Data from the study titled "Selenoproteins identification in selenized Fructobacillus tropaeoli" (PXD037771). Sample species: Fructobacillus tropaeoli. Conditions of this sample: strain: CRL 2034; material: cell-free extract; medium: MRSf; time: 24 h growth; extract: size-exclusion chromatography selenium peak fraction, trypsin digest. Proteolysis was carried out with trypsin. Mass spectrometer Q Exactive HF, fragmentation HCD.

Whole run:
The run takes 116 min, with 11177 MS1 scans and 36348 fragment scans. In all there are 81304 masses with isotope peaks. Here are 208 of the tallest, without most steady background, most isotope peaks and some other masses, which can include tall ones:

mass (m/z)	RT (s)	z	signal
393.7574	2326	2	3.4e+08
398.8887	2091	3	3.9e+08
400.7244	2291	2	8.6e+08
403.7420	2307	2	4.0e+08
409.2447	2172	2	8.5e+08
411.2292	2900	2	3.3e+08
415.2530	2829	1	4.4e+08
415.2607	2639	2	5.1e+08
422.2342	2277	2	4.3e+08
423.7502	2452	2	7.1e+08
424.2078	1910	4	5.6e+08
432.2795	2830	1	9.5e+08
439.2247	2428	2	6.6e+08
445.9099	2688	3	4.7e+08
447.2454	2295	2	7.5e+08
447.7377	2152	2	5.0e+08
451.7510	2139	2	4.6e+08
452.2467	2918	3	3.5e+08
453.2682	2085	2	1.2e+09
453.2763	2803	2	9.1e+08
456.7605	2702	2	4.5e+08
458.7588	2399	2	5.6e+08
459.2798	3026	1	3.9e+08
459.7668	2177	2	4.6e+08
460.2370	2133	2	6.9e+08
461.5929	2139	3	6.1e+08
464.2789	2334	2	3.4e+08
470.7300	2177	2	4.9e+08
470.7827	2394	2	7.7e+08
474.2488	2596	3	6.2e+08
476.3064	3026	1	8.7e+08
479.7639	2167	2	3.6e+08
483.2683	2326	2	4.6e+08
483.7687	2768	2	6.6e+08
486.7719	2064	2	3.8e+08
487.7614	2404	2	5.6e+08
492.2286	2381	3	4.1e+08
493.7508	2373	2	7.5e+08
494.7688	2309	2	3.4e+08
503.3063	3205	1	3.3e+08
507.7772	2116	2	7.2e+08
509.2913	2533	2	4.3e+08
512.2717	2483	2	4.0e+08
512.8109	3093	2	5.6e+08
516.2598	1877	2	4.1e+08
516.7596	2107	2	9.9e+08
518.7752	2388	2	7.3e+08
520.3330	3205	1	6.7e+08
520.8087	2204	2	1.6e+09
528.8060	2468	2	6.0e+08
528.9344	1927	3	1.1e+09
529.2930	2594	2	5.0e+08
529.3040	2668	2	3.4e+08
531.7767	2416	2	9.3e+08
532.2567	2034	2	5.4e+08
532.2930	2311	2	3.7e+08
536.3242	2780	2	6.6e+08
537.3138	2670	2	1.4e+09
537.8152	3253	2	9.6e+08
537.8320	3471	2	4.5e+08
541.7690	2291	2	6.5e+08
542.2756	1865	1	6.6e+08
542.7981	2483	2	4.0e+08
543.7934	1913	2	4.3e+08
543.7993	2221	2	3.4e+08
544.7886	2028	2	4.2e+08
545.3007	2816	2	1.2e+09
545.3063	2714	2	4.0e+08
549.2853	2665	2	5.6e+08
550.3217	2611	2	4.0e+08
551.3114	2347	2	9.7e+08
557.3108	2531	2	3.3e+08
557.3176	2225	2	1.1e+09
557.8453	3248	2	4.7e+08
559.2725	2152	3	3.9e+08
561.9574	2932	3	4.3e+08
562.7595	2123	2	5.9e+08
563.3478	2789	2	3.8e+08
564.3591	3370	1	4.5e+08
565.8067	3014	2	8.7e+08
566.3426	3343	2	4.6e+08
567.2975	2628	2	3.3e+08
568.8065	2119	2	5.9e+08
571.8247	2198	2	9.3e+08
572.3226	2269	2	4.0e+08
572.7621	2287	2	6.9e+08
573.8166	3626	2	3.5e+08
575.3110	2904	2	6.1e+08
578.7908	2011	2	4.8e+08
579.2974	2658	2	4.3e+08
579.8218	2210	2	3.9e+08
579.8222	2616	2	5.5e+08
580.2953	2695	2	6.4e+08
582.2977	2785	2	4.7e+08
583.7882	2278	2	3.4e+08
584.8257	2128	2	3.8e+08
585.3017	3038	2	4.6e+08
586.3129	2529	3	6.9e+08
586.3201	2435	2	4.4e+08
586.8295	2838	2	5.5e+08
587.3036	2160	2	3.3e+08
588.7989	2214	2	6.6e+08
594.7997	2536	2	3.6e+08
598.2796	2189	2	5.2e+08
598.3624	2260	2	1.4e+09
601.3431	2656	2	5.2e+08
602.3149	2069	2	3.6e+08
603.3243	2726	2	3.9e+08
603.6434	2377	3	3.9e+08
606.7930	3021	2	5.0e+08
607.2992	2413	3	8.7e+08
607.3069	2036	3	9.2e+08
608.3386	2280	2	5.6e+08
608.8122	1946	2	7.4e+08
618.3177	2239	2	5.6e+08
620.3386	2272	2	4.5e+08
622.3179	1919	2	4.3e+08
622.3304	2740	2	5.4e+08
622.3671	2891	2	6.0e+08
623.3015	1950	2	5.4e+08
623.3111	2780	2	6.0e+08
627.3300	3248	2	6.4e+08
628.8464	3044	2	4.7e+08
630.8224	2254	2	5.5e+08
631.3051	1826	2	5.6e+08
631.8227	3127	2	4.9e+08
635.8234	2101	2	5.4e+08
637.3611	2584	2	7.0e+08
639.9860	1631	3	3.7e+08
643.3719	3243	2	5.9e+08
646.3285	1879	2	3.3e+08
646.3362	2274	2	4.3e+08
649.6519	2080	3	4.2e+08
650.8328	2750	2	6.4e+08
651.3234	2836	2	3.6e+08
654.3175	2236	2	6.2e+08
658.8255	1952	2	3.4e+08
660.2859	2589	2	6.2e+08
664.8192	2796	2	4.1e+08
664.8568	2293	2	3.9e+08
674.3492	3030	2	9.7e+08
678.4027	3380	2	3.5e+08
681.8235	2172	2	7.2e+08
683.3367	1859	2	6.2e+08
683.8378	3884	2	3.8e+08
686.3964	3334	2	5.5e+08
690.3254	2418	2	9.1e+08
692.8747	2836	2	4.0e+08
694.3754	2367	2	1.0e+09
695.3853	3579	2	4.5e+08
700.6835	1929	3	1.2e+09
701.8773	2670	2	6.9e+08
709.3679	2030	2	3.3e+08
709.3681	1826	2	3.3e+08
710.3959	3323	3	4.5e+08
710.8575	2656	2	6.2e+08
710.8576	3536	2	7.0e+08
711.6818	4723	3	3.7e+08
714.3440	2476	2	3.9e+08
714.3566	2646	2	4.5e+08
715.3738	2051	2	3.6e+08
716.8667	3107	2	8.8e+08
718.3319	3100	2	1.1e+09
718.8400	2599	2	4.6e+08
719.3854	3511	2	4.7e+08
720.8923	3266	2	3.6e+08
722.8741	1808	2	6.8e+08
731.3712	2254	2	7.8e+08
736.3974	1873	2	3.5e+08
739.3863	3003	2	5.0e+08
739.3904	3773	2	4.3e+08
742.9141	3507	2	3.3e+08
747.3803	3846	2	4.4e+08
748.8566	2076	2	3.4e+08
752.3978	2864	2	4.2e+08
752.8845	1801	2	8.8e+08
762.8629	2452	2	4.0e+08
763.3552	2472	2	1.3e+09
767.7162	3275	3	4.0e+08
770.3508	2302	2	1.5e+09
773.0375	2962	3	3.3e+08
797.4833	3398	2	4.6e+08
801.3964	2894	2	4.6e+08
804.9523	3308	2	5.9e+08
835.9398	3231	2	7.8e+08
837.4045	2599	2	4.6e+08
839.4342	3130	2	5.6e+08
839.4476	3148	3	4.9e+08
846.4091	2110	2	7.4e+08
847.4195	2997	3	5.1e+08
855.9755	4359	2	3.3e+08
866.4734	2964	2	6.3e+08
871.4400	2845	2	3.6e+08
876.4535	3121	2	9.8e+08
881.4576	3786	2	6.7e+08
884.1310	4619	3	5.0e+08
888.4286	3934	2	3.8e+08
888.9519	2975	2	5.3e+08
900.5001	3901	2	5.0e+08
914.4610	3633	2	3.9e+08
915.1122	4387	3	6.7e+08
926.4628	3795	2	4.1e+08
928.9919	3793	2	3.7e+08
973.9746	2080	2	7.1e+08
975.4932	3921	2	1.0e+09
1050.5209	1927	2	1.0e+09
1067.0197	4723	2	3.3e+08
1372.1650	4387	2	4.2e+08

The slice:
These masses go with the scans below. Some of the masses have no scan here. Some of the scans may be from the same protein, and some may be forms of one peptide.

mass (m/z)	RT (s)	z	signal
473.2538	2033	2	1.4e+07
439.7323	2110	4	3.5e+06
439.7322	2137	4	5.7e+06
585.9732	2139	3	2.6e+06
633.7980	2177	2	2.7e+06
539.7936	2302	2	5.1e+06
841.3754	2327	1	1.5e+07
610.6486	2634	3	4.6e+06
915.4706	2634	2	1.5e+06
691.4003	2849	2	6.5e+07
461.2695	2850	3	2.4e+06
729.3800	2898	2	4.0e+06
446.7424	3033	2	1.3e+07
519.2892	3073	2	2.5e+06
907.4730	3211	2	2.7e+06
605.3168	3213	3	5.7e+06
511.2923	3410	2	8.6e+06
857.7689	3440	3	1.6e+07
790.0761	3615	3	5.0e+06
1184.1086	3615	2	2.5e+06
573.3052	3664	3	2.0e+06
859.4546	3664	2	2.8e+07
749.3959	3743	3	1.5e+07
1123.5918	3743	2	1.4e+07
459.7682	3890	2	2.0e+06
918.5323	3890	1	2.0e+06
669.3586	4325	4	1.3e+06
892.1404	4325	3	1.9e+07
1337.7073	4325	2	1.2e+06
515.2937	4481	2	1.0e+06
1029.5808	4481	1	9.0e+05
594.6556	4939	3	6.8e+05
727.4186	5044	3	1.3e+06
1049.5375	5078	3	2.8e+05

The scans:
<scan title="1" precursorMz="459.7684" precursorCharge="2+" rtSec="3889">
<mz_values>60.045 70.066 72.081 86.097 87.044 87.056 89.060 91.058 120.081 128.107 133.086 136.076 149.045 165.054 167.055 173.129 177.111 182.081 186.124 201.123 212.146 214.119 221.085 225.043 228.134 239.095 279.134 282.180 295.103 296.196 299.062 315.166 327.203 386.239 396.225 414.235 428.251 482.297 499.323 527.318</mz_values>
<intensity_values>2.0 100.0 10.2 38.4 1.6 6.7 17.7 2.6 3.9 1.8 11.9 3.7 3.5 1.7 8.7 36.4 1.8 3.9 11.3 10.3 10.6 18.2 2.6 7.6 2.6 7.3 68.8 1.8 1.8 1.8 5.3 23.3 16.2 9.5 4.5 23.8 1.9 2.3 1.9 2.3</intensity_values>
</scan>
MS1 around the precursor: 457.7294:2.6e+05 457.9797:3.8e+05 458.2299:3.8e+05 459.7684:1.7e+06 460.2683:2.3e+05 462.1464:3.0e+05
Peak identities:
m/z 182.081: y1
m/z 279.134: y2
m/z 201.123: b2
m/z 315.166: b3
m/z 414.235: b4
m/z 527.318: b5
m/z 396.225: b4-H2O
m/z 60.045: a1
m/z 173.129: a2
m/z 386.239: a4
m/z 499.323: a5
m/z 186.124: int(NV-CO)
m/z 214.119: int(NV)
m/z 228.134: int(IN)
m/z 327.203: int(INV)
m/z 70.066: immonium P
m/z 72.081: immonium V
m/z 86.097: immonium L/I
m/z 87.056: immonium N
m/z 136.076: immonium Y
Candidate: SINVIIPY (prob. 99%)
Source protein: ribose-phosphate diphosphokinase (FTRO_0012140, A0A3F3HBU3)

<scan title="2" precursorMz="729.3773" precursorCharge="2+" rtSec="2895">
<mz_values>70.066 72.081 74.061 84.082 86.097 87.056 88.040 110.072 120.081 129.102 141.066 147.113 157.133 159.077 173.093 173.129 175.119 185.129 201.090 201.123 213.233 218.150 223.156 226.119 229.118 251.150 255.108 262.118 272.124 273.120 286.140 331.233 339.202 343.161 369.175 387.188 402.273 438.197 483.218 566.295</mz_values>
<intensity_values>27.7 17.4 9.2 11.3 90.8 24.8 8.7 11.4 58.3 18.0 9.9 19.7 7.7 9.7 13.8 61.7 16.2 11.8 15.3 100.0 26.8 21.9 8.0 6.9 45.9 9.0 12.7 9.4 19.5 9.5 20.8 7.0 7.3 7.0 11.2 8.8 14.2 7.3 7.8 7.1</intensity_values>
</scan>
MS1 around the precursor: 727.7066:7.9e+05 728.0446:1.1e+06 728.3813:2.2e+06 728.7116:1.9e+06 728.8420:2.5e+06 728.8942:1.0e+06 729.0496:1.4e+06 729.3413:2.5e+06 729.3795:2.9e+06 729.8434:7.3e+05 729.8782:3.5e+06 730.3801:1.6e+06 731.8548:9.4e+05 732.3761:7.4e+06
Peak identities:
m/z 147.113: y1
m/z 218.150: y2
m/z 331.233: y3
m/z 402.273: y4
m/z 229.118: b2
m/z 286.140: b3
m/z 387.188: b4
m/z 129.102: y1-H2O
m/z 369.175: b4-H2O
m/z 483.218: b5-H2O
m/z 88.040: a1
m/z 201.123: a2
m/z 141.066: int(GT-H2O)
m/z 157.133: int(AI-CO)
m/z 159.077: int(GT)
m/z 185.129: int(AI)
m/z 255.108: int(GTN-H2O)
m/z 273.120: int(GTN)
m/z 70.066: immonium P
m/z 74.061: immonium T
m/z 84.082: immonium K-NH3
m/z 86.097: immonium L/I
m/z 87.056: immonium N
Candidate: DLGTNPDLTEAIAK (prob. 99%)
Source protein: ribose-phosphate diphosphokinase (FTRO_0012140, A0A3F3HBU3)

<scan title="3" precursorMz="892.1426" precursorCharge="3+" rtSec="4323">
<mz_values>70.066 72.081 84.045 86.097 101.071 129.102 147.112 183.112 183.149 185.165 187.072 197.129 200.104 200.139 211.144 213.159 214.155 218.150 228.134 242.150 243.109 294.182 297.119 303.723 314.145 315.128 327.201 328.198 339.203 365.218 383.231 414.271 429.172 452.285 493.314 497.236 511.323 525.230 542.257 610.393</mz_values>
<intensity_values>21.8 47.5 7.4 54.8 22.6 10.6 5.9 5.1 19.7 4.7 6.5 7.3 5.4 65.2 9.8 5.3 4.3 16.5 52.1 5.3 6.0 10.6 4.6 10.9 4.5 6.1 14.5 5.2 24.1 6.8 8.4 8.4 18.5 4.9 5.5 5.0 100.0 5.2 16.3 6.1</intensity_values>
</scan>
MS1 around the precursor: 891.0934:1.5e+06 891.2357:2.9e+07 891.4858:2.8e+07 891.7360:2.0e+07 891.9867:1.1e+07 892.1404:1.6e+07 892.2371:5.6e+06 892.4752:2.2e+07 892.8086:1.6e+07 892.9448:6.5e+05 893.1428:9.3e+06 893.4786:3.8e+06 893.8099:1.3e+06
Peak identities:
m/z 147.112: y1
m/z 218.150: y2
m/z 414.271: y4
m/z 511.323: y5
m/z 610.393: y6
m/z 187.072: b2
m/z 315.128: b3
m/z 429.172: b4
m/z 542.257: b5
m/z 129.102: y1-H2O
m/z 200.139: y2-H2O
m/z 297.119: b3-H2O
m/z 525.230: b5-NH3
m/z 185.165: int(LV-CO)
m/z 197.129: int(VP)
m/z 200.104: int(AQ)
m/z 213.159: int(LV)
m/z 228.134: int(NI)
m/z 243.109: int(QN)
m/z 294.182: int(VPP)
m/z 314.145: int(AQN)
m/z 365.218: int(AVPP)
m/z 70.066: immonium P
m/z 72.081: immonium V
m/z 84.045: immonium Q-NH3
m/z 86.097: immonium L/I
m/z 101.071: immonium Q
Candidate: DAQNIADDLGQDLVLVQANAVPPVAK (prob. 90%)
Source protein: Translation initiation factor IF-3 (infC, A0ABM9MRF9)

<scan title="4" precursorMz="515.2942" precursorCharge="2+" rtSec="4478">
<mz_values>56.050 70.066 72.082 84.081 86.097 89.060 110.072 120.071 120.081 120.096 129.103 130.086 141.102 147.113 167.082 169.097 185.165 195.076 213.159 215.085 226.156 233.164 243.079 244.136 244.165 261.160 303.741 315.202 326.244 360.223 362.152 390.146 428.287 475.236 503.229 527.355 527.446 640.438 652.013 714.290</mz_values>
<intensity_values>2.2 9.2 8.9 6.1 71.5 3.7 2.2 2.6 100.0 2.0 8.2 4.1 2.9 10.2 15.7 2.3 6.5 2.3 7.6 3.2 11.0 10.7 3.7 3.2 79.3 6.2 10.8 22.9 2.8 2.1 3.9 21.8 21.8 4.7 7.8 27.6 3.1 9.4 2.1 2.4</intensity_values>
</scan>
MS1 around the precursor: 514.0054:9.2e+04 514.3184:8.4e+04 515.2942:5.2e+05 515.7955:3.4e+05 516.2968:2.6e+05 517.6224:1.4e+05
Peak identities:
m/z 147.113: y1
m/z 244.165: y2
m/z 315.202: y3
m/z 428.287: y4
m/z 527.355: y5
m/z 640.438: y6
m/z 243.079: b2
m/z 390.146: b3
m/z 503.229: b4
m/z 129.103: y1-H2O
m/z 130.086: y1-NH3
m/z 226.156: y2-H2O
m/z 215.085: a2
m/z 362.152: a3
m/z 475.236: a4
m/z 141.102: int(AP-CO)
m/z 169.097: int(AP)
m/z 185.165: int(LV-CO)
m/z 213.159: int(LV)
m/z 233.164: int(FL-CO)
m/z 261.160: int(FL)
m/z 326.244: int(LVL)
m/z 70.066: immonium P
m/z 72.082: immonium V
m/z 84.081: immonium K-NH3
m/z 86.097: immonium L/I
m/z 120.081: immonium F
Candidate: (-17.03)-QMFLVLAPK (prob. 99%)
Source protein: Translation initiation factor IF-3 (infC, A0ABM9MRF9)

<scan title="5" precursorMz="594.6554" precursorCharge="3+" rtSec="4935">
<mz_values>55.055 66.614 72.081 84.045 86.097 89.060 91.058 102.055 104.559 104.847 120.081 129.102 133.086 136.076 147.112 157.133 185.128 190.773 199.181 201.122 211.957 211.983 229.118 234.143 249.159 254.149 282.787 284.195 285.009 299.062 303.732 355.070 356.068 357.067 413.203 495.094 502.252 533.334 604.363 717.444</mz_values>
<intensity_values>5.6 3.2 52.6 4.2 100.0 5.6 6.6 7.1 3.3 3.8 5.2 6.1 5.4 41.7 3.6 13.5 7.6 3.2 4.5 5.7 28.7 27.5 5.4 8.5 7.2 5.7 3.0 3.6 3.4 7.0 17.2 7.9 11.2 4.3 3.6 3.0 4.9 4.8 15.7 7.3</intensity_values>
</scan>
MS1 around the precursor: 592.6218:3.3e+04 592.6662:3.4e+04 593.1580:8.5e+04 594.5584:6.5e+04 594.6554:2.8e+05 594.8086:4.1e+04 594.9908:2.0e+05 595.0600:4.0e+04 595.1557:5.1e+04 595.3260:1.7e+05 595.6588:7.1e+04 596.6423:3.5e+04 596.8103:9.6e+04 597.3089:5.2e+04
Peak identities: none made
Candidate: unidentified

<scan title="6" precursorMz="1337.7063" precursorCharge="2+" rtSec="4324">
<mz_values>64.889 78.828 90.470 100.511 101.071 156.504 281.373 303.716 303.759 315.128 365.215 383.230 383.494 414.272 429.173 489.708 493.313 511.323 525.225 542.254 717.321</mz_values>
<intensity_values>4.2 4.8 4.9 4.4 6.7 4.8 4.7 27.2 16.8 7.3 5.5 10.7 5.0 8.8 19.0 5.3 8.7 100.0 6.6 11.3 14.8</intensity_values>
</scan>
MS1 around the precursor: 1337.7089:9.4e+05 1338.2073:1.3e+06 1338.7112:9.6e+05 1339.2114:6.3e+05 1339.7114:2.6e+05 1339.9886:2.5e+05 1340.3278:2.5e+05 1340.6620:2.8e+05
The same neutral mass as scan 3, at another charge and at about the same time. Recurring here: scan 3's b3, b4, b5, y4 and y5.
Peak identities:
m/z 414.272: y4
m/z 511.323: y5
m/z 315.128: b3
m/z 429.173: b4
m/z 542.254: b5
m/z 525.225: b5-NH3
m/z 365.215: int(AVPP)
m/z 101.071: immonium Q
Candidate: DAQNIADDLGQDLVLVQANAVPPVAK (prob. 60%); or anything else (prob. 40%)
Source protein: Translation initiation factor IF-3 (infC, A0ABM9MRF9), if the peptide is right

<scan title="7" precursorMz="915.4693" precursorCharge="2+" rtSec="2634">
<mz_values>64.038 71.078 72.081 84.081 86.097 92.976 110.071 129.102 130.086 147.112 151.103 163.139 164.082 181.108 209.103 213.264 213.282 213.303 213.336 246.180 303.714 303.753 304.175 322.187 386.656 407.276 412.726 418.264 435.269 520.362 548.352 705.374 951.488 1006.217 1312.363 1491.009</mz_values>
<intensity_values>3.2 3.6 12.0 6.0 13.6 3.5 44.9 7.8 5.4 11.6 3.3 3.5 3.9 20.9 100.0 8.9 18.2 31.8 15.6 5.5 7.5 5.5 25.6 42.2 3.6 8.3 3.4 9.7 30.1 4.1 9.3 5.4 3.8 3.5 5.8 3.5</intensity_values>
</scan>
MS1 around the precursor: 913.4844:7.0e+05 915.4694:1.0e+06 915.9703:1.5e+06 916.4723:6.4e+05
Peak identities:
m/z 147.112: y1
m/z 246.180: y2
m/z 418.264: y4
m/z 705.374: y7
m/z 209.103: b2
m/z 322.187: b3
m/z 435.269: b4
m/z 548.352: b5
m/z 129.102: y1-H2O
m/z 130.086: y1-NH3
m/z 304.175: b3-H2O
m/z 181.108: a2
m/z 407.276: a4
m/z 520.362: a5
m/z 72.081: immonium V
m/z 84.081: immonium K-NH3
m/z 86.097: immonium L/I
m/z 110.071: immonium H
Candidate: HAIILSDM(+15.99)IDTGEATVK (prob. 99%)
Source protein: ribose-phosphate diphosphokinase (FTRO_0012140, A0A3F3HBU3)

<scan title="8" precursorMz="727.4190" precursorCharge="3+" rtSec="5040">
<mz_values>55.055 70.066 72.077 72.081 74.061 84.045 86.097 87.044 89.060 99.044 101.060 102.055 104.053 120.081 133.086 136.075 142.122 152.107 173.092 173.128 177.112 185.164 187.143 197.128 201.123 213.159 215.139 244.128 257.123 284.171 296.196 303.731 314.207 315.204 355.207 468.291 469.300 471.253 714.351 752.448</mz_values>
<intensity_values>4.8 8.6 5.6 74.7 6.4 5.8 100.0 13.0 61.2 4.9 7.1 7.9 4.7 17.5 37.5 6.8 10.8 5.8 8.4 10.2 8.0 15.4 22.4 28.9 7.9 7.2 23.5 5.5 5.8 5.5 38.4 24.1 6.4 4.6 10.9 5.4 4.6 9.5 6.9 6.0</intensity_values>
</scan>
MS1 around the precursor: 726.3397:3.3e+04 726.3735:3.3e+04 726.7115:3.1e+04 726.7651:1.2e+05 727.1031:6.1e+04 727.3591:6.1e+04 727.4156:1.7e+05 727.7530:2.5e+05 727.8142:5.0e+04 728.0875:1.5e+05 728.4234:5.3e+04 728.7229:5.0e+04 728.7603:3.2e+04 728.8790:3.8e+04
Peak identities:
m/z 74.061: y1++
m/z 284.171: y2
m/z 355.207: y3
m/z 468.291: y4
m/z 752.448: y7
m/z 215.139: b2
m/z 314.207: b3
m/z 197.128: b2-H2O
m/z 296.196: b3-H2O
m/z 187.143: a2
m/z 173.092: int(TA)
m/z 173.128: int(TV-CO)
m/z 185.164: int(VI-CO)
m/z 201.123: int(TV)
m/z 213.159: int(VI)
m/z 244.128: int(TAA)
m/z 257.123: int(AAN)
m/z 72.081: immonium V
m/z 84.045: immonium E-H2O
m/z 86.097: immonium L/I
m/z 102.055: immonium E
m/z 120.081: immonium F
Candidate: LTVITAANLFAEAIGQVIAHK (prob. 90%)
Source protein: ribose-phosphate diphosphokinase (FTRO_0012140, A0A3F3HBU3)

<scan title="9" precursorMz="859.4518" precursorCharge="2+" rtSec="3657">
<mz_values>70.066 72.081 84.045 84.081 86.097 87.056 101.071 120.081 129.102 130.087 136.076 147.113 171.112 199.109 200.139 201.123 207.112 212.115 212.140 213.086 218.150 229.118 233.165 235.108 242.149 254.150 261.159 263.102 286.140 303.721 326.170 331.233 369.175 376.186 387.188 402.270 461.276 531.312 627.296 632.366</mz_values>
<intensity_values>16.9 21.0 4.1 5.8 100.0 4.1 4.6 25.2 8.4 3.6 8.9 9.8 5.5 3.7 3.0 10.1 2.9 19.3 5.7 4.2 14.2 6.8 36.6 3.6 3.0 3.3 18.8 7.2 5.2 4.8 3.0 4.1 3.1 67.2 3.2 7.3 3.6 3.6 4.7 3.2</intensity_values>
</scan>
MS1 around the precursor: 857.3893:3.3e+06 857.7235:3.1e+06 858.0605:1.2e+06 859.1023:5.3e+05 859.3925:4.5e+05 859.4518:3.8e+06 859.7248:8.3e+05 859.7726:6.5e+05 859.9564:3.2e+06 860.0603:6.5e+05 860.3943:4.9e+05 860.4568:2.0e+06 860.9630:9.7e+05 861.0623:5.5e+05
Relative to scan 2, the neutral mass is about 260.15 Da heavier. Recurring here: scan 2's y1, y2, y3 and y4.
Peak identities:
m/z 147.113: y1
m/z 218.150: y2
m/z 331.233: y3
m/z 402.270: y4
m/z 531.312: y5
m/z 632.366: y6
m/z 261.159: b2
m/z 376.186: b3
m/z 129.102: y1-H2O
m/z 130.087: y1-NH3
m/z 200.139: y2-H2O
m/z 201.123: y2-NH3
m/z 233.165: a2
m/z 171.112: int(LG)
m/z 213.086: int(PD)
m/z 229.118: int(DL)
m/z 235.108: int(FD-CO)
m/z 263.102: int(FD)
m/z 286.140: int(DLG)
m/z 326.170: int(PDL)
m/z 387.188: int(DLGT)
m/z 627.296: int(PDLTEA)
m/z 70.066: immonium P
m/z 84.045: immonium E-H2O
m/z 84.081: immonium K-NH3
m/z 86.097: immonium L/I
m/z 87.056: immonium N
m/z 120.081: immonium F
Candidate: LFDLGTNPDLTEAIAK (prob. 99%)
Source protein: ribose-phosphate diphosphokinase (FTRO_0012140, A0A3F3HBU3)

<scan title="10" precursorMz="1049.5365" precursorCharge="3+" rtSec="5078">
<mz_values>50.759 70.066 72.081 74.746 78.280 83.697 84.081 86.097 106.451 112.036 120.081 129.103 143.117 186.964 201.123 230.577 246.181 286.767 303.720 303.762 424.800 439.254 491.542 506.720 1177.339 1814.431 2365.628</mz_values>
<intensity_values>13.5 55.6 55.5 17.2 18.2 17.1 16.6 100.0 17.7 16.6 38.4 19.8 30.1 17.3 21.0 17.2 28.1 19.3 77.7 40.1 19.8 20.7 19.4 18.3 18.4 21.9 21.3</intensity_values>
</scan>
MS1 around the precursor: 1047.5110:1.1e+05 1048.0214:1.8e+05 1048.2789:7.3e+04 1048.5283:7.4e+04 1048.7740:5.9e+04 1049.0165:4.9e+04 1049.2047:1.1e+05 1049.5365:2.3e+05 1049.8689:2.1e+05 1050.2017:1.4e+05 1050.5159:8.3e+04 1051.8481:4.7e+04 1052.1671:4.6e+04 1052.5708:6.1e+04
Peak identities: none made
Candidate: unassigned

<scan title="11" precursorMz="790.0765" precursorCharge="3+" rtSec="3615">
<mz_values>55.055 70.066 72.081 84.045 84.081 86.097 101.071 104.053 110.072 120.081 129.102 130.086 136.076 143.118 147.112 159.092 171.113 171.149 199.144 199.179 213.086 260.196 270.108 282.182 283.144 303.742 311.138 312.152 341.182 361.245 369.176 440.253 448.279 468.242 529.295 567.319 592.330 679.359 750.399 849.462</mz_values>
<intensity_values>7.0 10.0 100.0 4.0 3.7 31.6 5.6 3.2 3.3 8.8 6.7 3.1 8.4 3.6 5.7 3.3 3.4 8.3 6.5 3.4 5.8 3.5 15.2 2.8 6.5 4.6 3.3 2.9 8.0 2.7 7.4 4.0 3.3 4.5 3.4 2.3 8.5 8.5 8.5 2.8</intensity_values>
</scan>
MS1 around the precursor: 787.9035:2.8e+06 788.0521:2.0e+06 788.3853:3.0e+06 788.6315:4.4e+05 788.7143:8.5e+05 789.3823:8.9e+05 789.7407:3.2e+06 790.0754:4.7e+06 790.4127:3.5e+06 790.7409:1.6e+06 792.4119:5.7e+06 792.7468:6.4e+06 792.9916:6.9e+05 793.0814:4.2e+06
Peak identities:
m/z 147.112: y1
m/z 260.196: y2
m/z 361.245: y3
m/z 448.279: y4
m/z 592.330: y6
m/z 679.359: y7
m/z 750.399: y8
m/z 849.462: y9
m/z 311.138: b2
m/z 129.102: y1-H2O
m/z 130.086: y1-NH3
m/z 283.144: a2
m/z 143.118: int(GL-CO)
m/z 171.113: int(GL)
m/z 171.149: int(VV-CO)
m/z 199.144: int(VV)
m/z 213.086: int(PD)
m/z 270.108: int(GPD)
m/z 312.152: int(PDV)
m/z 369.176: int(VGPD)
m/z 70.066: immonium P
m/z 72.081: immonium V
m/z 84.045: immonium E-H2O
m/z 84.081: immonium K-NH3
m/z 86.097: immonium L/I
m/z 101.071: immonium Q
m/z 120.081: immonium F
m/z 136.076: immonium Y
Candidate: FYEDQGLVGPDVVVVASGSSTLK as its M+1 isotope (prob. 90%)
Source protein: ribose-phosphate diphosphokinase (FTRO_0012140, A0A3F3HBU3)

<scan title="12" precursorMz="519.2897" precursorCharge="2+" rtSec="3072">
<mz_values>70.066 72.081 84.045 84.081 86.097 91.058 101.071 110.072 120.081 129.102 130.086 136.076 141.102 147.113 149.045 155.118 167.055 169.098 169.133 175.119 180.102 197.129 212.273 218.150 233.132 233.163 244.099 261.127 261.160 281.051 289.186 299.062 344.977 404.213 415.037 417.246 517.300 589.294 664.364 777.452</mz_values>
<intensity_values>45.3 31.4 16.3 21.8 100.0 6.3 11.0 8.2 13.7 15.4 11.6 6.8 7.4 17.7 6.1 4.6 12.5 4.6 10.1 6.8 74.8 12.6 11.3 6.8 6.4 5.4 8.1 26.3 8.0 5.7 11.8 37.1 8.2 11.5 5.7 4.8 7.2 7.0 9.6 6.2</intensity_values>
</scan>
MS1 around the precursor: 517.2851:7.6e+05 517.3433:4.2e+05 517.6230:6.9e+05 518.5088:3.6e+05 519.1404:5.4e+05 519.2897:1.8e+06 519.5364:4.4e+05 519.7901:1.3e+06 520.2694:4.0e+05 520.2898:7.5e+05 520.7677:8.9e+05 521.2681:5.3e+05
Peak identities:
m/z 147.113: y1
m/z 218.150: y2
m/z 289.186: y3
m/z 404.213: y4
m/z 517.300: y5
m/z 664.364: y6
m/z 777.452: y7
m/z 261.127: b2
m/z 129.102: y1-H2O
m/z 130.086: y1-NH3
m/z 197.129: b2-CH4SO
m/z 233.132: a2
m/z 84.081: immonium K-NH3
m/z 86.097: immonium L/I
m/z 120.081: immonium F
Candidate: LM(+15.99)IFIDAAK (prob. 99%)
Source protein: ribose-phosphate diphosphokinase (FTRO_0012140, A0A3F3HBU3)

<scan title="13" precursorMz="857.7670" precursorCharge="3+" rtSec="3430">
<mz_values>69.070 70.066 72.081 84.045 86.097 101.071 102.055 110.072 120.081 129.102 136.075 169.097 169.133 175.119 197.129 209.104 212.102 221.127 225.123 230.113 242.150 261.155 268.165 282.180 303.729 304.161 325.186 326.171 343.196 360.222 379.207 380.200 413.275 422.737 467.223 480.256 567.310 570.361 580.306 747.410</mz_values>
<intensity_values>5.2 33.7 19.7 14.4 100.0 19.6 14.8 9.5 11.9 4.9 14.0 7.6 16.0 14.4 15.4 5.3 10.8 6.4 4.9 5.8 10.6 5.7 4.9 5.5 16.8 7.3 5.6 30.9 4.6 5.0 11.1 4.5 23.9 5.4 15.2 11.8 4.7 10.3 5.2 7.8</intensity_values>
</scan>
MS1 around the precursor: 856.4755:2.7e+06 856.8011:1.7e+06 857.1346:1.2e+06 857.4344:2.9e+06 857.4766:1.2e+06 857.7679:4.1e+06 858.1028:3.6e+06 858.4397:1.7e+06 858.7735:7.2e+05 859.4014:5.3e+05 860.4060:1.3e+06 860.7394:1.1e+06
Peak identities:
m/z 175.119: y1
m/z 304.161: y2
m/z 467.223: y3
m/z 580.306: y4
m/z 242.150: b2
m/z 379.207: b3
m/z 480.256: b4
m/z 747.410: b7
m/z 422.737: b8++
m/z 225.123: b2-NH3
m/z 101.071: a1
m/z 169.097: int(AP)
m/z 169.133: int(PV-CO)
m/z 197.129: int(PV)
m/z 212.102: int(QT-H2O)
m/z 230.113: int(QT)
m/z 268.165: int(PVA)
m/z 325.186: int(IQT-H2O)
m/z 326.171: int(PVE)
m/z 343.196: int(IQT)
m/z 567.310: int(PVEIQ)
m/z 70.066: immonium P
m/z 72.081: immonium V
m/z 84.045: immonium E-H2O
m/z 86.097: immonium L/I
m/z 102.055: immonium E
m/z 110.072: immonium H
m/z 120.081: immonium F
m/z 136.075: immonium Y
Candidate: QLHTPVAPVEIQTFADNEIYER as its M+1 isotope (prob. 85%); or anything else (prob. 15%)
Source protein: ribose-phosphate diphosphokinase (FTRO_0012140, A0A3F3HBU3)

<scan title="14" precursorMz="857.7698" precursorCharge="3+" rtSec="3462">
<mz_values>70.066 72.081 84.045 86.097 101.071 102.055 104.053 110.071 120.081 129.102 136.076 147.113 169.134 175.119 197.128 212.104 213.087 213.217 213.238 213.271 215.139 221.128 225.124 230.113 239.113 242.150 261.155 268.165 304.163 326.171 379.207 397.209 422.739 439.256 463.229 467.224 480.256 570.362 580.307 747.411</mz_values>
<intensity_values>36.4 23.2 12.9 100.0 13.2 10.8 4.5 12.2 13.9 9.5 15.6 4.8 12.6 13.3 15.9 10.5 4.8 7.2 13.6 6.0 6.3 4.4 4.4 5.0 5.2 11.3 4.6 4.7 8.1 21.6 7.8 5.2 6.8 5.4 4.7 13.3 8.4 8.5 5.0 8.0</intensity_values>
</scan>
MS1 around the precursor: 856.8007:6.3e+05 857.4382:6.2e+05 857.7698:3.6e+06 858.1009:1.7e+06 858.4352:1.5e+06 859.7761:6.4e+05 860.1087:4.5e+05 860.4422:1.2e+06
Peak identities:
m/z 175.119: y1
m/z 304.163: y2
m/z 467.224: y3
m/z 580.307: y4
m/z 242.150: b2
m/z 379.207: b3
m/z 480.256: b4
m/z 747.411: b7
m/z 422.739: b8++
m/z 225.124: b2-NH3
m/z 463.229: b4-NH3
m/z 101.071: a1
m/z 169.134: int(PV-CO)
m/z 197.128: int(PV)
m/z 212.104: int(QT-H2O)
m/z 230.113: int(QT)
m/z 239.113: int(HT)
m/z 268.165: int(PVA)
m/z 326.171: int(PVE)
m/z 397.209: int(APVE)
m/z 439.256: int(PVEI)
m/z 70.066: immonium P
m/z 72.081: immonium V
m/z 84.045: immonium E-H2O
m/z 86.097: immonium L/I
m/z 102.055: immonium E
m/z 110.071: immonium H
m/z 120.081: immonium F
m/z 136.076: immonium Y
Candidate: QLHTPVAPVEIQTFADNEIYER as its M+1 isotope (prob. 90%)
Source protein: ribose-phosphate diphosphokinase (FTRO_0012140, A0A3F3HBU3)

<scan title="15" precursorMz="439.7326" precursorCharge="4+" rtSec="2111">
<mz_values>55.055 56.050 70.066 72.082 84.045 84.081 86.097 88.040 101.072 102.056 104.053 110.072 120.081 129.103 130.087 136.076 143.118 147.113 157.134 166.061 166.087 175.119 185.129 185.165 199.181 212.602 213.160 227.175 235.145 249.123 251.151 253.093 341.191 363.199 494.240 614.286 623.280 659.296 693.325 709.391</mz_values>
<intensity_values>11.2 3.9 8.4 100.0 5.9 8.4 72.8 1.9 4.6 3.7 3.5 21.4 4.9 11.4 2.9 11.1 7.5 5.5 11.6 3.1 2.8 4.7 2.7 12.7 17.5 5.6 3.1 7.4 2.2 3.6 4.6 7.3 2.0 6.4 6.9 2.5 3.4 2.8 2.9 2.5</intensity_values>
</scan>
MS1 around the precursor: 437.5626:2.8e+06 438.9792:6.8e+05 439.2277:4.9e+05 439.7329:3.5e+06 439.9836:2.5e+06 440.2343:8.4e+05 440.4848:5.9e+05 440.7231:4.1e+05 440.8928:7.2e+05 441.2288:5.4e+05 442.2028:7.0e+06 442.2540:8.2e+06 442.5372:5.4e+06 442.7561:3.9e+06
Peak identities:
m/z 175.119: y1
m/z 363.199: y3
m/z 494.240: y4
m/z 623.280: y5
m/z 659.296: y11++
m/z 213.160: b2
m/z 185.165: a2
m/z 199.181: int(LL-CO)
m/z 227.175: int(LL)
m/z 251.151: int(IH)
m/z 253.093: int(HD)
m/z 72.082: immonium V
m/z 84.045: immonium E-H2O
m/z 84.081: immonium K-NH3
m/z 86.097: immonium L/I
m/z 88.040: immonium D
m/z 101.072: immonium Q
m/z 102.056: immonium E
m/z 104.053: immonium M
m/z 110.072: immonium H
Candidate: VLLIHDGKQEEMSTR (prob. 90%)
Source protein: Translation initiation factor IF-3 (infC, A0ABM9MRF9)

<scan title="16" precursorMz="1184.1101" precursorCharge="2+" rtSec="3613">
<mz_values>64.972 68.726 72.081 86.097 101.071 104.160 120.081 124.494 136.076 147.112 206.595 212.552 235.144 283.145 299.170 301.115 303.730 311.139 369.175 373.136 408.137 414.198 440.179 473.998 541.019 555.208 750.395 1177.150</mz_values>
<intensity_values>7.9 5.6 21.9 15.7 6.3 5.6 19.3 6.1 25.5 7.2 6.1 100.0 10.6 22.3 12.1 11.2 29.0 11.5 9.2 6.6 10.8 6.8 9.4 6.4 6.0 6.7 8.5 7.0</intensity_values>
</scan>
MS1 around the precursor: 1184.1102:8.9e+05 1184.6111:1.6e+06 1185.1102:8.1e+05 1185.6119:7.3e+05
Peak identities:
m/z 147.112: y1
m/z 750.395: y8
m/z 311.139: b2
m/z 440.179: b3
m/z 555.208: b4
m/z 283.145: a2
m/z 299.170: int(QGL)
m/z 301.115: int(DQG)
m/z 369.175: int(VGPD)
m/z 373.136: int(EDQ)
m/z 408.137: int(YED)
m/z 414.198: int(DQGL)
m/z 72.081: immonium V
m/z 86.097: immonium L/I
m/z 101.071: immonium Q
m/z 120.081: immonium F
m/z 136.076: immonium Y
Candidate: FYEDQGLVGPDVVVVASGSSTLK (prob. 60%); or anything else (prob. 40%)
Source protein: ribose-phosphate diphosphokinase (FTRO_0012140, A0A3F3HBU3), if the peptide is right

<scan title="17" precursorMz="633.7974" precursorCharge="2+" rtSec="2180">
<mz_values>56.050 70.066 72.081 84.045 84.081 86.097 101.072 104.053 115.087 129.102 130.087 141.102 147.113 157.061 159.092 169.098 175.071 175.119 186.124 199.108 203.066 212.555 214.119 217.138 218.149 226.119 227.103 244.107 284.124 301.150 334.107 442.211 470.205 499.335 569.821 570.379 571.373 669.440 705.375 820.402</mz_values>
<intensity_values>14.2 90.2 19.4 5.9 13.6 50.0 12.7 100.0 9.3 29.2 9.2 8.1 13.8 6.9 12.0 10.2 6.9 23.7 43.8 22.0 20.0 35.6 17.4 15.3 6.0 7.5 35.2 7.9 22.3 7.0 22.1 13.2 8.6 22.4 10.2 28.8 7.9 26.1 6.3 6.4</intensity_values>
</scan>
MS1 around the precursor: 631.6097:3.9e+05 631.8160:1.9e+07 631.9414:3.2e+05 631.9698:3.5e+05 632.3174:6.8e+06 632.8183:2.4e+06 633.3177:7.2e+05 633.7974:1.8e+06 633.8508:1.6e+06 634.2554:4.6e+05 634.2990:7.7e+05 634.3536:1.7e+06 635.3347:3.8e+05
Peak identities:
m/z 147.113: y1
m/z 705.375: y7
m/z 820.402: y8
m/z 203.066: b2
m/z 334.107: b3
m/z 129.102: y1-H2O
m/z 130.087: y1-NH3
m/z 175.071: a2
m/z 72.081: immonium V
m/z 84.045: immonium E-H2O
m/z 84.081: immonium K-NH3
m/z 86.097: immonium L/I
m/z 104.053: immonium M
Candidate: SDMIDTGEATVK (prob. 85%); or anything else (prob. 15%)
Source protein: ribose-phosphate diphosphokinase (FTRO_0012140, A0A3F3HBU3)

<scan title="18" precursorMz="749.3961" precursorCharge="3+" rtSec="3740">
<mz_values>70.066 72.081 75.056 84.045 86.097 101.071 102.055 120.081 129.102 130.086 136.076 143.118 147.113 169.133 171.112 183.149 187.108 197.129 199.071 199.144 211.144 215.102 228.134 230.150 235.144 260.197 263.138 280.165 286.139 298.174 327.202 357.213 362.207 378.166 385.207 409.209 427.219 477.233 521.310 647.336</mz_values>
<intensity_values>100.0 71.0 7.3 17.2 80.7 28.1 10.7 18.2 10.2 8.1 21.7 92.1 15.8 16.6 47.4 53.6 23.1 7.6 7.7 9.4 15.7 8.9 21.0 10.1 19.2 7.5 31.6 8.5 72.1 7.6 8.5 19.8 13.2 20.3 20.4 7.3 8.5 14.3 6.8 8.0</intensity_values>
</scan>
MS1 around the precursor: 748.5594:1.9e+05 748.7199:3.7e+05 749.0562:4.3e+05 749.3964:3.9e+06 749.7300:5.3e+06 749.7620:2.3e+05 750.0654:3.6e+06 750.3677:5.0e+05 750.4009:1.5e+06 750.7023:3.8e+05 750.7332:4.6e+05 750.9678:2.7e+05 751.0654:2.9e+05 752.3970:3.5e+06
Peak identities:
m/z 147.113: y1
m/z 260.197: y2
m/z 521.310: y4
m/z 171.112: b2
m/z 286.139: b3
m/z 385.207: b4
m/z 647.336: b6
m/z 129.102: y1-H2O
m/z 130.086: y1-NH3
m/z 143.118: a2
m/z 357.213: a4
m/z 169.133: int(PV-CO)
m/z 183.149: int(PI-CO)
m/z 187.108: int(DV-CO)
m/z 197.129: int(PV)
m/z 199.144: int(VV)
m/z 211.144: int(PI)
m/z 215.102: int(DV)
m/z 228.134: int(VQ)
m/z 235.144: int(VY-CO)
m/z 263.138: int(VY)
m/z 280.165: int(PIS-H2O)
m/z 298.174: int(PIS)
m/z 327.202: int(VVQ)
m/z 362.207: int(VYV)
m/z 378.166: int(DVY)
m/z 427.219: int(PISE)
m/z 477.233: int(DVYV)
m/z 70.066: immonium P
m/z 72.081: immonium V
m/z 84.045: immonium E-H2O
m/z 86.097: immonium L/I
m/z 101.071: immonium Q
m/z 102.055: immonium E
m/z 120.081: immonium F
m/z 136.076: immonium Y
Candidate: GIDVYVVQPISEPVNDNFIK (prob. 90%)
Source protein: ribose-phosphate diphosphokinase (FTRO_0012140, A0A3F3HBU3)

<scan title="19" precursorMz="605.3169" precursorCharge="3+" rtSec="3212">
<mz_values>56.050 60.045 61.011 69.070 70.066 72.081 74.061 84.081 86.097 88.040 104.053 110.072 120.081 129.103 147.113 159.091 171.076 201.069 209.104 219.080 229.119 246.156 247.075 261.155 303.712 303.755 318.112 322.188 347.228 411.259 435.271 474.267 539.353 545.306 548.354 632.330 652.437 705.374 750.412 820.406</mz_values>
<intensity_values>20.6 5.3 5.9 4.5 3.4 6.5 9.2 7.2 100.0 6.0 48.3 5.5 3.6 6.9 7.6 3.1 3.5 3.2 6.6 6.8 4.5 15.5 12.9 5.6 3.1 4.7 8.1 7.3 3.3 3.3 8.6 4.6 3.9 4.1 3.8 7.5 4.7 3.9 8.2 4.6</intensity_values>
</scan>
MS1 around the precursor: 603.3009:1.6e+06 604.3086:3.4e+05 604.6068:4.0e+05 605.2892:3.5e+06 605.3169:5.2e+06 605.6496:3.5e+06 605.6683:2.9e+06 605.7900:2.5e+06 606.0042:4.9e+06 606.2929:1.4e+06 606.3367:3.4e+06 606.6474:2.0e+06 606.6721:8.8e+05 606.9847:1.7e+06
Compared with scan 7, this peptide measures about 16.00 Da lighter. The peaks in common include that scan's b2, b3, b4, b5, y1 and y7.
Peak identities:
m/z 147.113: y1
m/z 74.061: y1++
m/z 347.228: y3
m/z 705.374: y7
m/z 820.406: y8
m/z 209.104: b2
m/z 322.188: b3
m/z 435.271: b4
m/z 548.354: b5
m/z 750.412: b7
m/z 129.103: y1-H2O
m/z 219.080: int(DM-CO)
m/z 229.119: int(ID)
m/z 247.075: int(DM)
m/z 60.045: immonium S
m/z 72.081: immonium V
m/z 84.081: immonium K-NH3
m/z 86.097: immonium L/I
m/z 88.040: immonium D
m/z 104.053: immonium M
m/z 110.072: immonium H
Candidate: HAIILSDMIDTGEATVK (prob. 99%)
Source protein: ribose-phosphate diphosphokinase (FTRO_0012140, A0A3F3HBU3)

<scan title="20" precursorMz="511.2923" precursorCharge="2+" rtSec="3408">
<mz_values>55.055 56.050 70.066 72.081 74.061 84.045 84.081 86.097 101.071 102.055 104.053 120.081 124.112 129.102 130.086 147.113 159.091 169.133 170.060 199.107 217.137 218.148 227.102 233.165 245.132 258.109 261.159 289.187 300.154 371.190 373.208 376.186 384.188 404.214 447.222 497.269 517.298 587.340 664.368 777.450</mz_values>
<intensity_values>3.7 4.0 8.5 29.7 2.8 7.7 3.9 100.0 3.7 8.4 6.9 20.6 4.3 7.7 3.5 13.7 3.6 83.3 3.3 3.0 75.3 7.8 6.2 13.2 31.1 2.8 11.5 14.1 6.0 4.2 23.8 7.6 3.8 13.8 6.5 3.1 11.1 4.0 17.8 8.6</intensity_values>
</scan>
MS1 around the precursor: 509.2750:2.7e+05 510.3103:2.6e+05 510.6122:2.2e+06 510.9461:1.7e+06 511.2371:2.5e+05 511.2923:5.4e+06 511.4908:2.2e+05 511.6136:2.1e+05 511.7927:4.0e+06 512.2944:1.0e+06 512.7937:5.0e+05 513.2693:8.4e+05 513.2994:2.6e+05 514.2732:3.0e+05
Relative to scan 12, the neutral mass is about 15.99 Da lighter. Recurring here: scan 12's y1, y2, y3, y4, y5, y6 and y7. Moved by the same mass: that scan's b2 to 245.132.
Peak identities:
m/z 147.113: y1
m/z 218.148: y2
m/z 289.187: y3
m/z 404.214: y4
m/z 517.298: y5
m/z 664.368: y6
m/z 777.450: y7
m/z 245.132: b2
m/z 129.102: y1-H2O
m/z 130.086: y1-NH3
m/z 217.137: a2
m/z 233.165: int(IF-CO)
m/z 258.109: int(DAA)
m/z 261.159: int(IF)
m/z 300.154: int(IDA)
m/z 371.190: int(IDAA)
m/z 376.186: int(FID)
m/z 447.222: int(FIDA)
m/z 84.081: immonium K-NH3
m/z 86.097: immonium L/I
m/z 104.053: immonium M
m/z 120.081: immonium F
Candidate: LMIFIDAAK (prob. 99%)
Source protein: ribose-phosphate diphosphokinase (FTRO_0012140, A0A3F3HBU3)

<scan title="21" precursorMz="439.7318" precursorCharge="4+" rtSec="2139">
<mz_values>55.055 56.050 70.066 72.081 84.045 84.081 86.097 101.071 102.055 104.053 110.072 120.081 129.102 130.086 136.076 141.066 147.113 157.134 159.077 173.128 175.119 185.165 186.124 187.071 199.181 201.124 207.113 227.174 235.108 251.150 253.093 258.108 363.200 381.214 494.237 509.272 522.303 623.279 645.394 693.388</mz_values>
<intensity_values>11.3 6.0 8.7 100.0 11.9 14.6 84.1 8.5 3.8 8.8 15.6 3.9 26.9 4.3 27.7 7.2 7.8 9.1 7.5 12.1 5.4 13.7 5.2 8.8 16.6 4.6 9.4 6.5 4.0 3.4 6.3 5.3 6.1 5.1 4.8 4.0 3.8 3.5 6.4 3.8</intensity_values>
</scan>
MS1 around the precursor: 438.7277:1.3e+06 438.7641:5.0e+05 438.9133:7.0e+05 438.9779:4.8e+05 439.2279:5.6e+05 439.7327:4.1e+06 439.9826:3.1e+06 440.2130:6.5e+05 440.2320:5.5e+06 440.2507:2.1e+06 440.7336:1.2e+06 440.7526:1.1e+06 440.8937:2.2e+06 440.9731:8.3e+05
Same precursor as scan 15 and at about the same time. Shared peaks include scan 15's y1, y3, y4 and y5.
Peak identities:
m/z 175.119: y1
m/z 363.200: y3
m/z 494.237: y4
m/z 623.279: y5
m/z 185.165: a2
m/z 186.124: int(GK)
m/z 199.181: int(LL-CO)
m/z 227.174: int(LL)
m/z 251.150: int(IH)
m/z 253.093: int(HD)
m/z 258.108: int(QE)
m/z 72.081: immonium V
m/z 84.045: immonium E-H2O
m/z 84.081: immonium K-NH3
m/z 86.097: immonium L/I
m/z 101.071: immonium Q
m/z 102.055: immonium E
m/z 104.053: immonium M
m/z 110.072: immonium H
Candidate: VLLIHDGKQEEMSTR (prob. 90%)
Source protein: Translation initiation factor IF-3 (infC, A0ABM9MRF9)

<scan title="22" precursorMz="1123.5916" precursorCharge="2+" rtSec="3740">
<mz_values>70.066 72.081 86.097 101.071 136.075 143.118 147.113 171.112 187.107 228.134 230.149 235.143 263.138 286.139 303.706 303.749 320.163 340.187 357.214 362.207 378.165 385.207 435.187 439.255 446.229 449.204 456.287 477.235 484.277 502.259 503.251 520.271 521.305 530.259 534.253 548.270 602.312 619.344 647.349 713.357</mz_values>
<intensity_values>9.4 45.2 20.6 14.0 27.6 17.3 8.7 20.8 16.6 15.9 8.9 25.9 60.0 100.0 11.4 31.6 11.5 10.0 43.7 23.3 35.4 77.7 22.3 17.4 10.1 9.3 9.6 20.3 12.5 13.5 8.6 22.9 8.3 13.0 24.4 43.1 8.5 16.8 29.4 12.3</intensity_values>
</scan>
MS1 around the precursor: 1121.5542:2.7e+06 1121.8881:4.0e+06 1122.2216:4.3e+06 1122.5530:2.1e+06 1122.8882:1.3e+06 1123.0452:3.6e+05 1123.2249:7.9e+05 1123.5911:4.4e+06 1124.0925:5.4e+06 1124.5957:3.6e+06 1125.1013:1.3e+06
Same neutral mass as scan 18, in a different charge state and at about the same time. The peaks in common include scan 18's b2, b3, b4, y1 and y4.
Peak identities:
m/z 147.113: y1
m/z 521.305: y4
m/z 171.112: b2
m/z 286.139: b3
m/z 385.207: b4
m/z 548.270: b5
m/z 530.259: b5-H2O
m/z 143.118: a2
m/z 357.214: a4
m/z 520.271: a5
m/z 228.134: int(VQ)
m/z 235.143: int(VY-CO)
m/z 263.138: int(VY)
m/z 362.207: int(VYV)
m/z 378.165: int(DVY)
m/z 477.235: int(DVYV)
m/z 70.066: immonium P
m/z 72.081: immonium V
m/z 86.097: immonium L/I
m/z 101.071: immonium Q
m/z 136.075: immonium Y
Candidate: GIDVYVVQPISEPVNDNFIK (prob. 90%)
Source protein: ribose-phosphate diphosphokinase (FTRO_0012140, A0A3F3HBU3)

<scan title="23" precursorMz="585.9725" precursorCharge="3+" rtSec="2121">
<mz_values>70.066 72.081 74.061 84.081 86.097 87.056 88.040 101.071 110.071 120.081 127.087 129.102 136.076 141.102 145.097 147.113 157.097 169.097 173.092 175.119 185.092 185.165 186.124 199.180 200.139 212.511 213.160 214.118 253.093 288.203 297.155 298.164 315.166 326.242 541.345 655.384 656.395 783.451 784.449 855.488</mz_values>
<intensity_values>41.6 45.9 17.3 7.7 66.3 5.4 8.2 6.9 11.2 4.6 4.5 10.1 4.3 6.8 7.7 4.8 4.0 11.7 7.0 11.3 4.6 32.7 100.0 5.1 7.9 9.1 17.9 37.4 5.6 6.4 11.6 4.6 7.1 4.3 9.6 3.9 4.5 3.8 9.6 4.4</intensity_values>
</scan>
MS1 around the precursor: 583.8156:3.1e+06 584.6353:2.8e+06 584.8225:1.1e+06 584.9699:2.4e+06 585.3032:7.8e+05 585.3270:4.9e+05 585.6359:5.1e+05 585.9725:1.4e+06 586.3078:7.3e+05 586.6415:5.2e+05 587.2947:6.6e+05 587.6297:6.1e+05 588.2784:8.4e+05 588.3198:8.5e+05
Peak identities:
m/z 175.119: y1
m/z 213.160: b2
m/z 326.242: b3
m/z 185.165: a2
m/z 72.081: immonium V
m/z 74.061: immonium T
m/z 84.081: immonium K-NH3
m/z 86.097: immonium L/I
m/z 88.040: immonium D
m/z 101.071: immonium Q
m/z 110.071: immonium H
Candidate: VLLIHDGKQEEMSTR (prob. 60%); or anything else (prob. 40%)
Source protein: Translation initiation factor IF-3 (infC, A0ABM9MRF9), if the peptide is right

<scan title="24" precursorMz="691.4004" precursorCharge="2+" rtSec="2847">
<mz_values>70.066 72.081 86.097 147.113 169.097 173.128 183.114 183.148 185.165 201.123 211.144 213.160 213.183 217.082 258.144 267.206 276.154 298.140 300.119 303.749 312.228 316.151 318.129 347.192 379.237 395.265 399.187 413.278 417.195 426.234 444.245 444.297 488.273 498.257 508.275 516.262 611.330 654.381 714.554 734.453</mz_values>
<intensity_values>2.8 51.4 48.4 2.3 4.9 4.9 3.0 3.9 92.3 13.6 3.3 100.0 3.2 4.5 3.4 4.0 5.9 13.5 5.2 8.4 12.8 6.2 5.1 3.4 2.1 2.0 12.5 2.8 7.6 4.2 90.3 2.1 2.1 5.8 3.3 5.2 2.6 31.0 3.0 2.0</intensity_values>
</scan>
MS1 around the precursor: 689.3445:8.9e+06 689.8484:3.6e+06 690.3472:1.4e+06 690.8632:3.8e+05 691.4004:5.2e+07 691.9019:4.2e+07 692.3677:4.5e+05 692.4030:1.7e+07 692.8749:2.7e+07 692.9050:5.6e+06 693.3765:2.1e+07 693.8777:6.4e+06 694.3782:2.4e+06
Peak identities:
m/z 147.113: y1
m/z 276.154: y2
m/z 347.192: y3
m/z 444.245: y4
m/z 654.381: y6
m/z 213.160: b2
m/z 312.228: b3
m/z 413.278: b4
m/z 258.144: y2-H2O
m/z 426.234: y4-H2O
m/z 395.265: b4-H2O
m/z 185.165: a2
m/z 169.097: int(PA)
m/z 173.128: int(VT-CO)
m/z 183.114: int(VT-H2O)
m/z 183.148: int(PI-CO)
m/z 201.123: int(VT)
m/z 211.144: int(PI)
m/z 217.082: int(TD)
m/z 298.140: int(PAE)
m/z 300.119: int(TDT-H2O)
m/z 316.151: int(VTD)
m/z 318.129: int(TDT)
m/z 379.237: int(PIPA)
m/z 417.195: int(VTDT)
m/z 508.275: int(PIPAE)
m/z 70.066: immonium P
m/z 72.081: immonium V
m/z 86.097: immonium L/I
Candidate: VIVTDTVPIPAEK (prob. 99%)
Source protein: ribose-phosphate diphosphokinase (FTRO_0012140, A0A3F3HBU3)

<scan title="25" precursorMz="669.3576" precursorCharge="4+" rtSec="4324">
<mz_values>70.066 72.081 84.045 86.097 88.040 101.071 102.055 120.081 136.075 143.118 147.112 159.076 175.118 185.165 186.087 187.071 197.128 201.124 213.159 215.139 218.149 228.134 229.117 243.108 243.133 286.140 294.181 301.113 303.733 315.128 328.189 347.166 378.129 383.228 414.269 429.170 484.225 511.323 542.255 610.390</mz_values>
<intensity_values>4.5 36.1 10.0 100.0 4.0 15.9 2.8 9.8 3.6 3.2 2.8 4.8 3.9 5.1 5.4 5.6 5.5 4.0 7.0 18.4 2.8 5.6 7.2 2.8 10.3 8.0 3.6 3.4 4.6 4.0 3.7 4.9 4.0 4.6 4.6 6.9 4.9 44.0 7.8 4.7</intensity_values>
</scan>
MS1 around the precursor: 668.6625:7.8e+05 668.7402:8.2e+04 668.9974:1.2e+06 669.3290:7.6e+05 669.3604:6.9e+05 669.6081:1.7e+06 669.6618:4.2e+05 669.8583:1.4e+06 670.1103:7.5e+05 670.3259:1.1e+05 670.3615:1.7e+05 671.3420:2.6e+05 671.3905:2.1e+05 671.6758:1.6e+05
Same neutral mass as scan 3, at another charge and at about the same time. The peaks in common include that scan's b3, b4, b5, y1, y2, y4, y5 and y6.
Peak identities:
m/z 147.112: y1
m/z 218.149: y2
m/z 414.269: y4
m/z 511.323: y5
m/z 610.390: y6
m/z 187.071: b2
m/z 315.128: b3
m/z 429.170: b4
m/z 542.255: b5
m/z 201.124: y2-NH3
m/z 88.040: a1
m/z 159.076: a2
m/z 185.165: int(LV-CO)
m/z 186.087: int(GQ)
m/z 197.128: int(VP)
m/z 213.159: int(LV)
m/z 228.134: int(NI)
m/z 229.117: int(DL)
m/z 243.108: int(QN)
m/z 286.140: int(DLG)
m/z 294.181: int(VPP)
m/z 301.113: int(GQD)
m/z 70.066: immonium P
m/z 72.081: immonium V
m/z 84.045: immonium Q-NH3
m/z 86.097: immonium L/I
m/z 101.071: immonium Q
Candidate: DAQNIADDLGQDLVLVQANAVPPVAK (prob. 90%)
Source protein: Translation initiation factor IF-3 (infC, A0ABM9MRF9)

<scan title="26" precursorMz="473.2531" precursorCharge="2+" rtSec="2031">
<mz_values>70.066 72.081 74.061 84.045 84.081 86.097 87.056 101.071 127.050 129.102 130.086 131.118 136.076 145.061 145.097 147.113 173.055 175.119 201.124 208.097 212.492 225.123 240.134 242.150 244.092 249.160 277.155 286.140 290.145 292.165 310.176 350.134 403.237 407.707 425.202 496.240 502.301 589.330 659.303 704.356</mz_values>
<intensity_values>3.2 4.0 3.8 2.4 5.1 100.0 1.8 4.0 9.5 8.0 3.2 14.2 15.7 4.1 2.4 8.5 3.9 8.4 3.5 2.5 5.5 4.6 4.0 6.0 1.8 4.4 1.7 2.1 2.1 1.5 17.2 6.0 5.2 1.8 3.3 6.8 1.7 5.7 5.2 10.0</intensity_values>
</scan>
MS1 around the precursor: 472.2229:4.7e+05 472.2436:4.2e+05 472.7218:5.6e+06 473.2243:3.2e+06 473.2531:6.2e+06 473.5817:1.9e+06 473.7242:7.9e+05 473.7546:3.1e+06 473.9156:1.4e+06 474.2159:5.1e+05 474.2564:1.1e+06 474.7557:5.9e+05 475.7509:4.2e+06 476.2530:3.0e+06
Peak identities:
m/z 175.119: y1
m/z 290.145: y2
m/z 502.301: y4
m/z 589.330: y5
m/z 704.356: y6
m/z 242.150: b2
m/z 407.707: y7-H2O++
m/z 225.123: b2-NH3
m/z 244.092: int(QD)
m/z 72.081: immonium V
m/z 84.045: immonium Q-NH3
m/z 86.097: immonium L/I
m/z 101.071: immonium Q
Candidate: LQDSVLDR (prob. 99%)
Source protein: ribose-phosphate diphosphokinase (FTRO_0012140, A0A3F3HBU3)
Probable second peptide in the scan: GDLYADYK (2+), giving y1 147.113, b2 173.055, b3 286.140, y2 310.176, y3 425.202, y4 496.240, y5 659.303

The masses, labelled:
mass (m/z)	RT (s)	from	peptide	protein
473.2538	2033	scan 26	LQDSVLDR	ribose-phosphate diphosphokinase (A0A3F3HBU3)
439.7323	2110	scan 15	VLLIHDGKQEEMSTR	infC
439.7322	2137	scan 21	VLLIHDGKQEEMSTR	infC
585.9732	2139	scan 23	VLLIHDGKQEEMSTR (uncertain)	infC, if the peptide is right
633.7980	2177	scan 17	SDMIDTGEATVK	ribose-phosphate diphosphokinase (A0A3F3HBU3)
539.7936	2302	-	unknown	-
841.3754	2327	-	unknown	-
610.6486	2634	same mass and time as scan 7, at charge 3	HAIILSDM(+15.99)IDTGEATVK	ribose-phosphate diphosphokinase (A0A3F3HBU3)
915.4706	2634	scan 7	HAIILSDM(+15.99)IDTGEATVK	ribose-phosphate diphosphokinase (A0A3F3HBU3)
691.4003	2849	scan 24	VIVTDTVPIPAEK	ribose-phosphate diphosphokinase (A0A3F3HBU3)
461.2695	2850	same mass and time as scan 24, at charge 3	VIVTDTVPIPAEK	ribose-phosphate diphosphokinase (A0A3F3HBU3)
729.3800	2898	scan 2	DLGTNPDLTEAIAK	ribose-phosphate diphosphokinase (A0A3F3HBU3)
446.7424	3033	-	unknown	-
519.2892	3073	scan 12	LM(+15.99)IFIDAAK	ribose-phosphate diphosphokinase (A0A3F3HBU3)
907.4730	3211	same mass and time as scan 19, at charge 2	HAIILSDMIDTGEATVK	ribose-phosphate diphosphokinase (A0A3F3HBU3)
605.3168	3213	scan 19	HAIILSDMIDTGEATVK	ribose-phosphate diphosphokinase (A0A3F3HBU3)
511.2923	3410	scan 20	LMIFIDAAK	ribose-phosphate diphosphokinase (A0A3F3HBU3)
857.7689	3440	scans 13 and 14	QLHTPVAPVEIQTFADNEIYER as its M+1 isotope	ribose-phosphate diphosphokinase (A0A3F3HBU3)
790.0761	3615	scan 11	FYEDQGLVGPDVVVVASGSSTLK as its M+1 isotope	ribose-phosphate diphosphokinase (A0A3F3HBU3)
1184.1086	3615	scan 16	FYEDQGLVGPDVVVVASGSSTLK (uncertain)	ribose-phosphate diphosphokinase (A0A3F3HBU3), if the peptide is right
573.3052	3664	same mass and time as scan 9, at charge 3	LFDLGTNPDLTEAIAK	ribose-phosphate diphosphokinase (A0A3F3HBU3)
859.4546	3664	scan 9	LFDLGTNPDLTEAIAK	ribose-phosphate diphosphokinase (A0A3F3HBU3)
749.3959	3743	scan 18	GIDVYVVQPISEPVNDNFIK	ribose-phosphate diphosphokinase (A0A3F3HBU3)
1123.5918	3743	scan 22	GIDVYVVQPISEPVNDNFIK	ribose-phosphate diphosphokinase (A0A3F3HBU3)
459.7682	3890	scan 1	SINVIIPY	ribose-phosphate diphosphokinase (A0A3F3HBU3)
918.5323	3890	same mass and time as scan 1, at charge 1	SINVIIPY	ribose-phosphate diphosphokinase (A0A3F3HBU3)
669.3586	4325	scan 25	DAQNIADDLGQDLVLVQANAVPPVAK	infC
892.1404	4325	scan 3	DAQNIADDLGQDLVLVQANAVPPVAK	infC
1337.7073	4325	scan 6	DAQNIADDLGQDLVLVQANAVPPVAK (uncertain)	infC, if the peptide is right
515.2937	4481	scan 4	(-17.03)-QMFLVLAPK	infC
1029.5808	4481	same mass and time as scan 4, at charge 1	(-17.03)-QMFLVLAPK	infC
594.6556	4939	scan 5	unknown	-
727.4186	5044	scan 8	LTVITAANLFAEAIGQVIAHK	ribose-phosphate diphosphokinase (A0A3F3HBU3)
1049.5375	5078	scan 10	unknown	-

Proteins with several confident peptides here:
- Scans 1, 2, 7, 8, 9, 11, 12, 13, 14, 17, 18, 19, 20, 22, 24 and 26: 12 peptides of ribose-phosphate diphosphokinase (FTRO_0012140, A0A3F3HBU3). These scans cover residues 9-46, 53-81, 87-94, 157-179, 215-231, 261-281 and 286-306 of its 322 residues. Scan 16 may belong here too.
- Scans 3, 4, 15, 21 and 25: 3 peptides of Translation initiation factor IF-3 (infC, A0ABM9MRF9). These scans cover residues 79-119 and 221-229 of its 231 residues. Scans 6 and 23 may belong here too.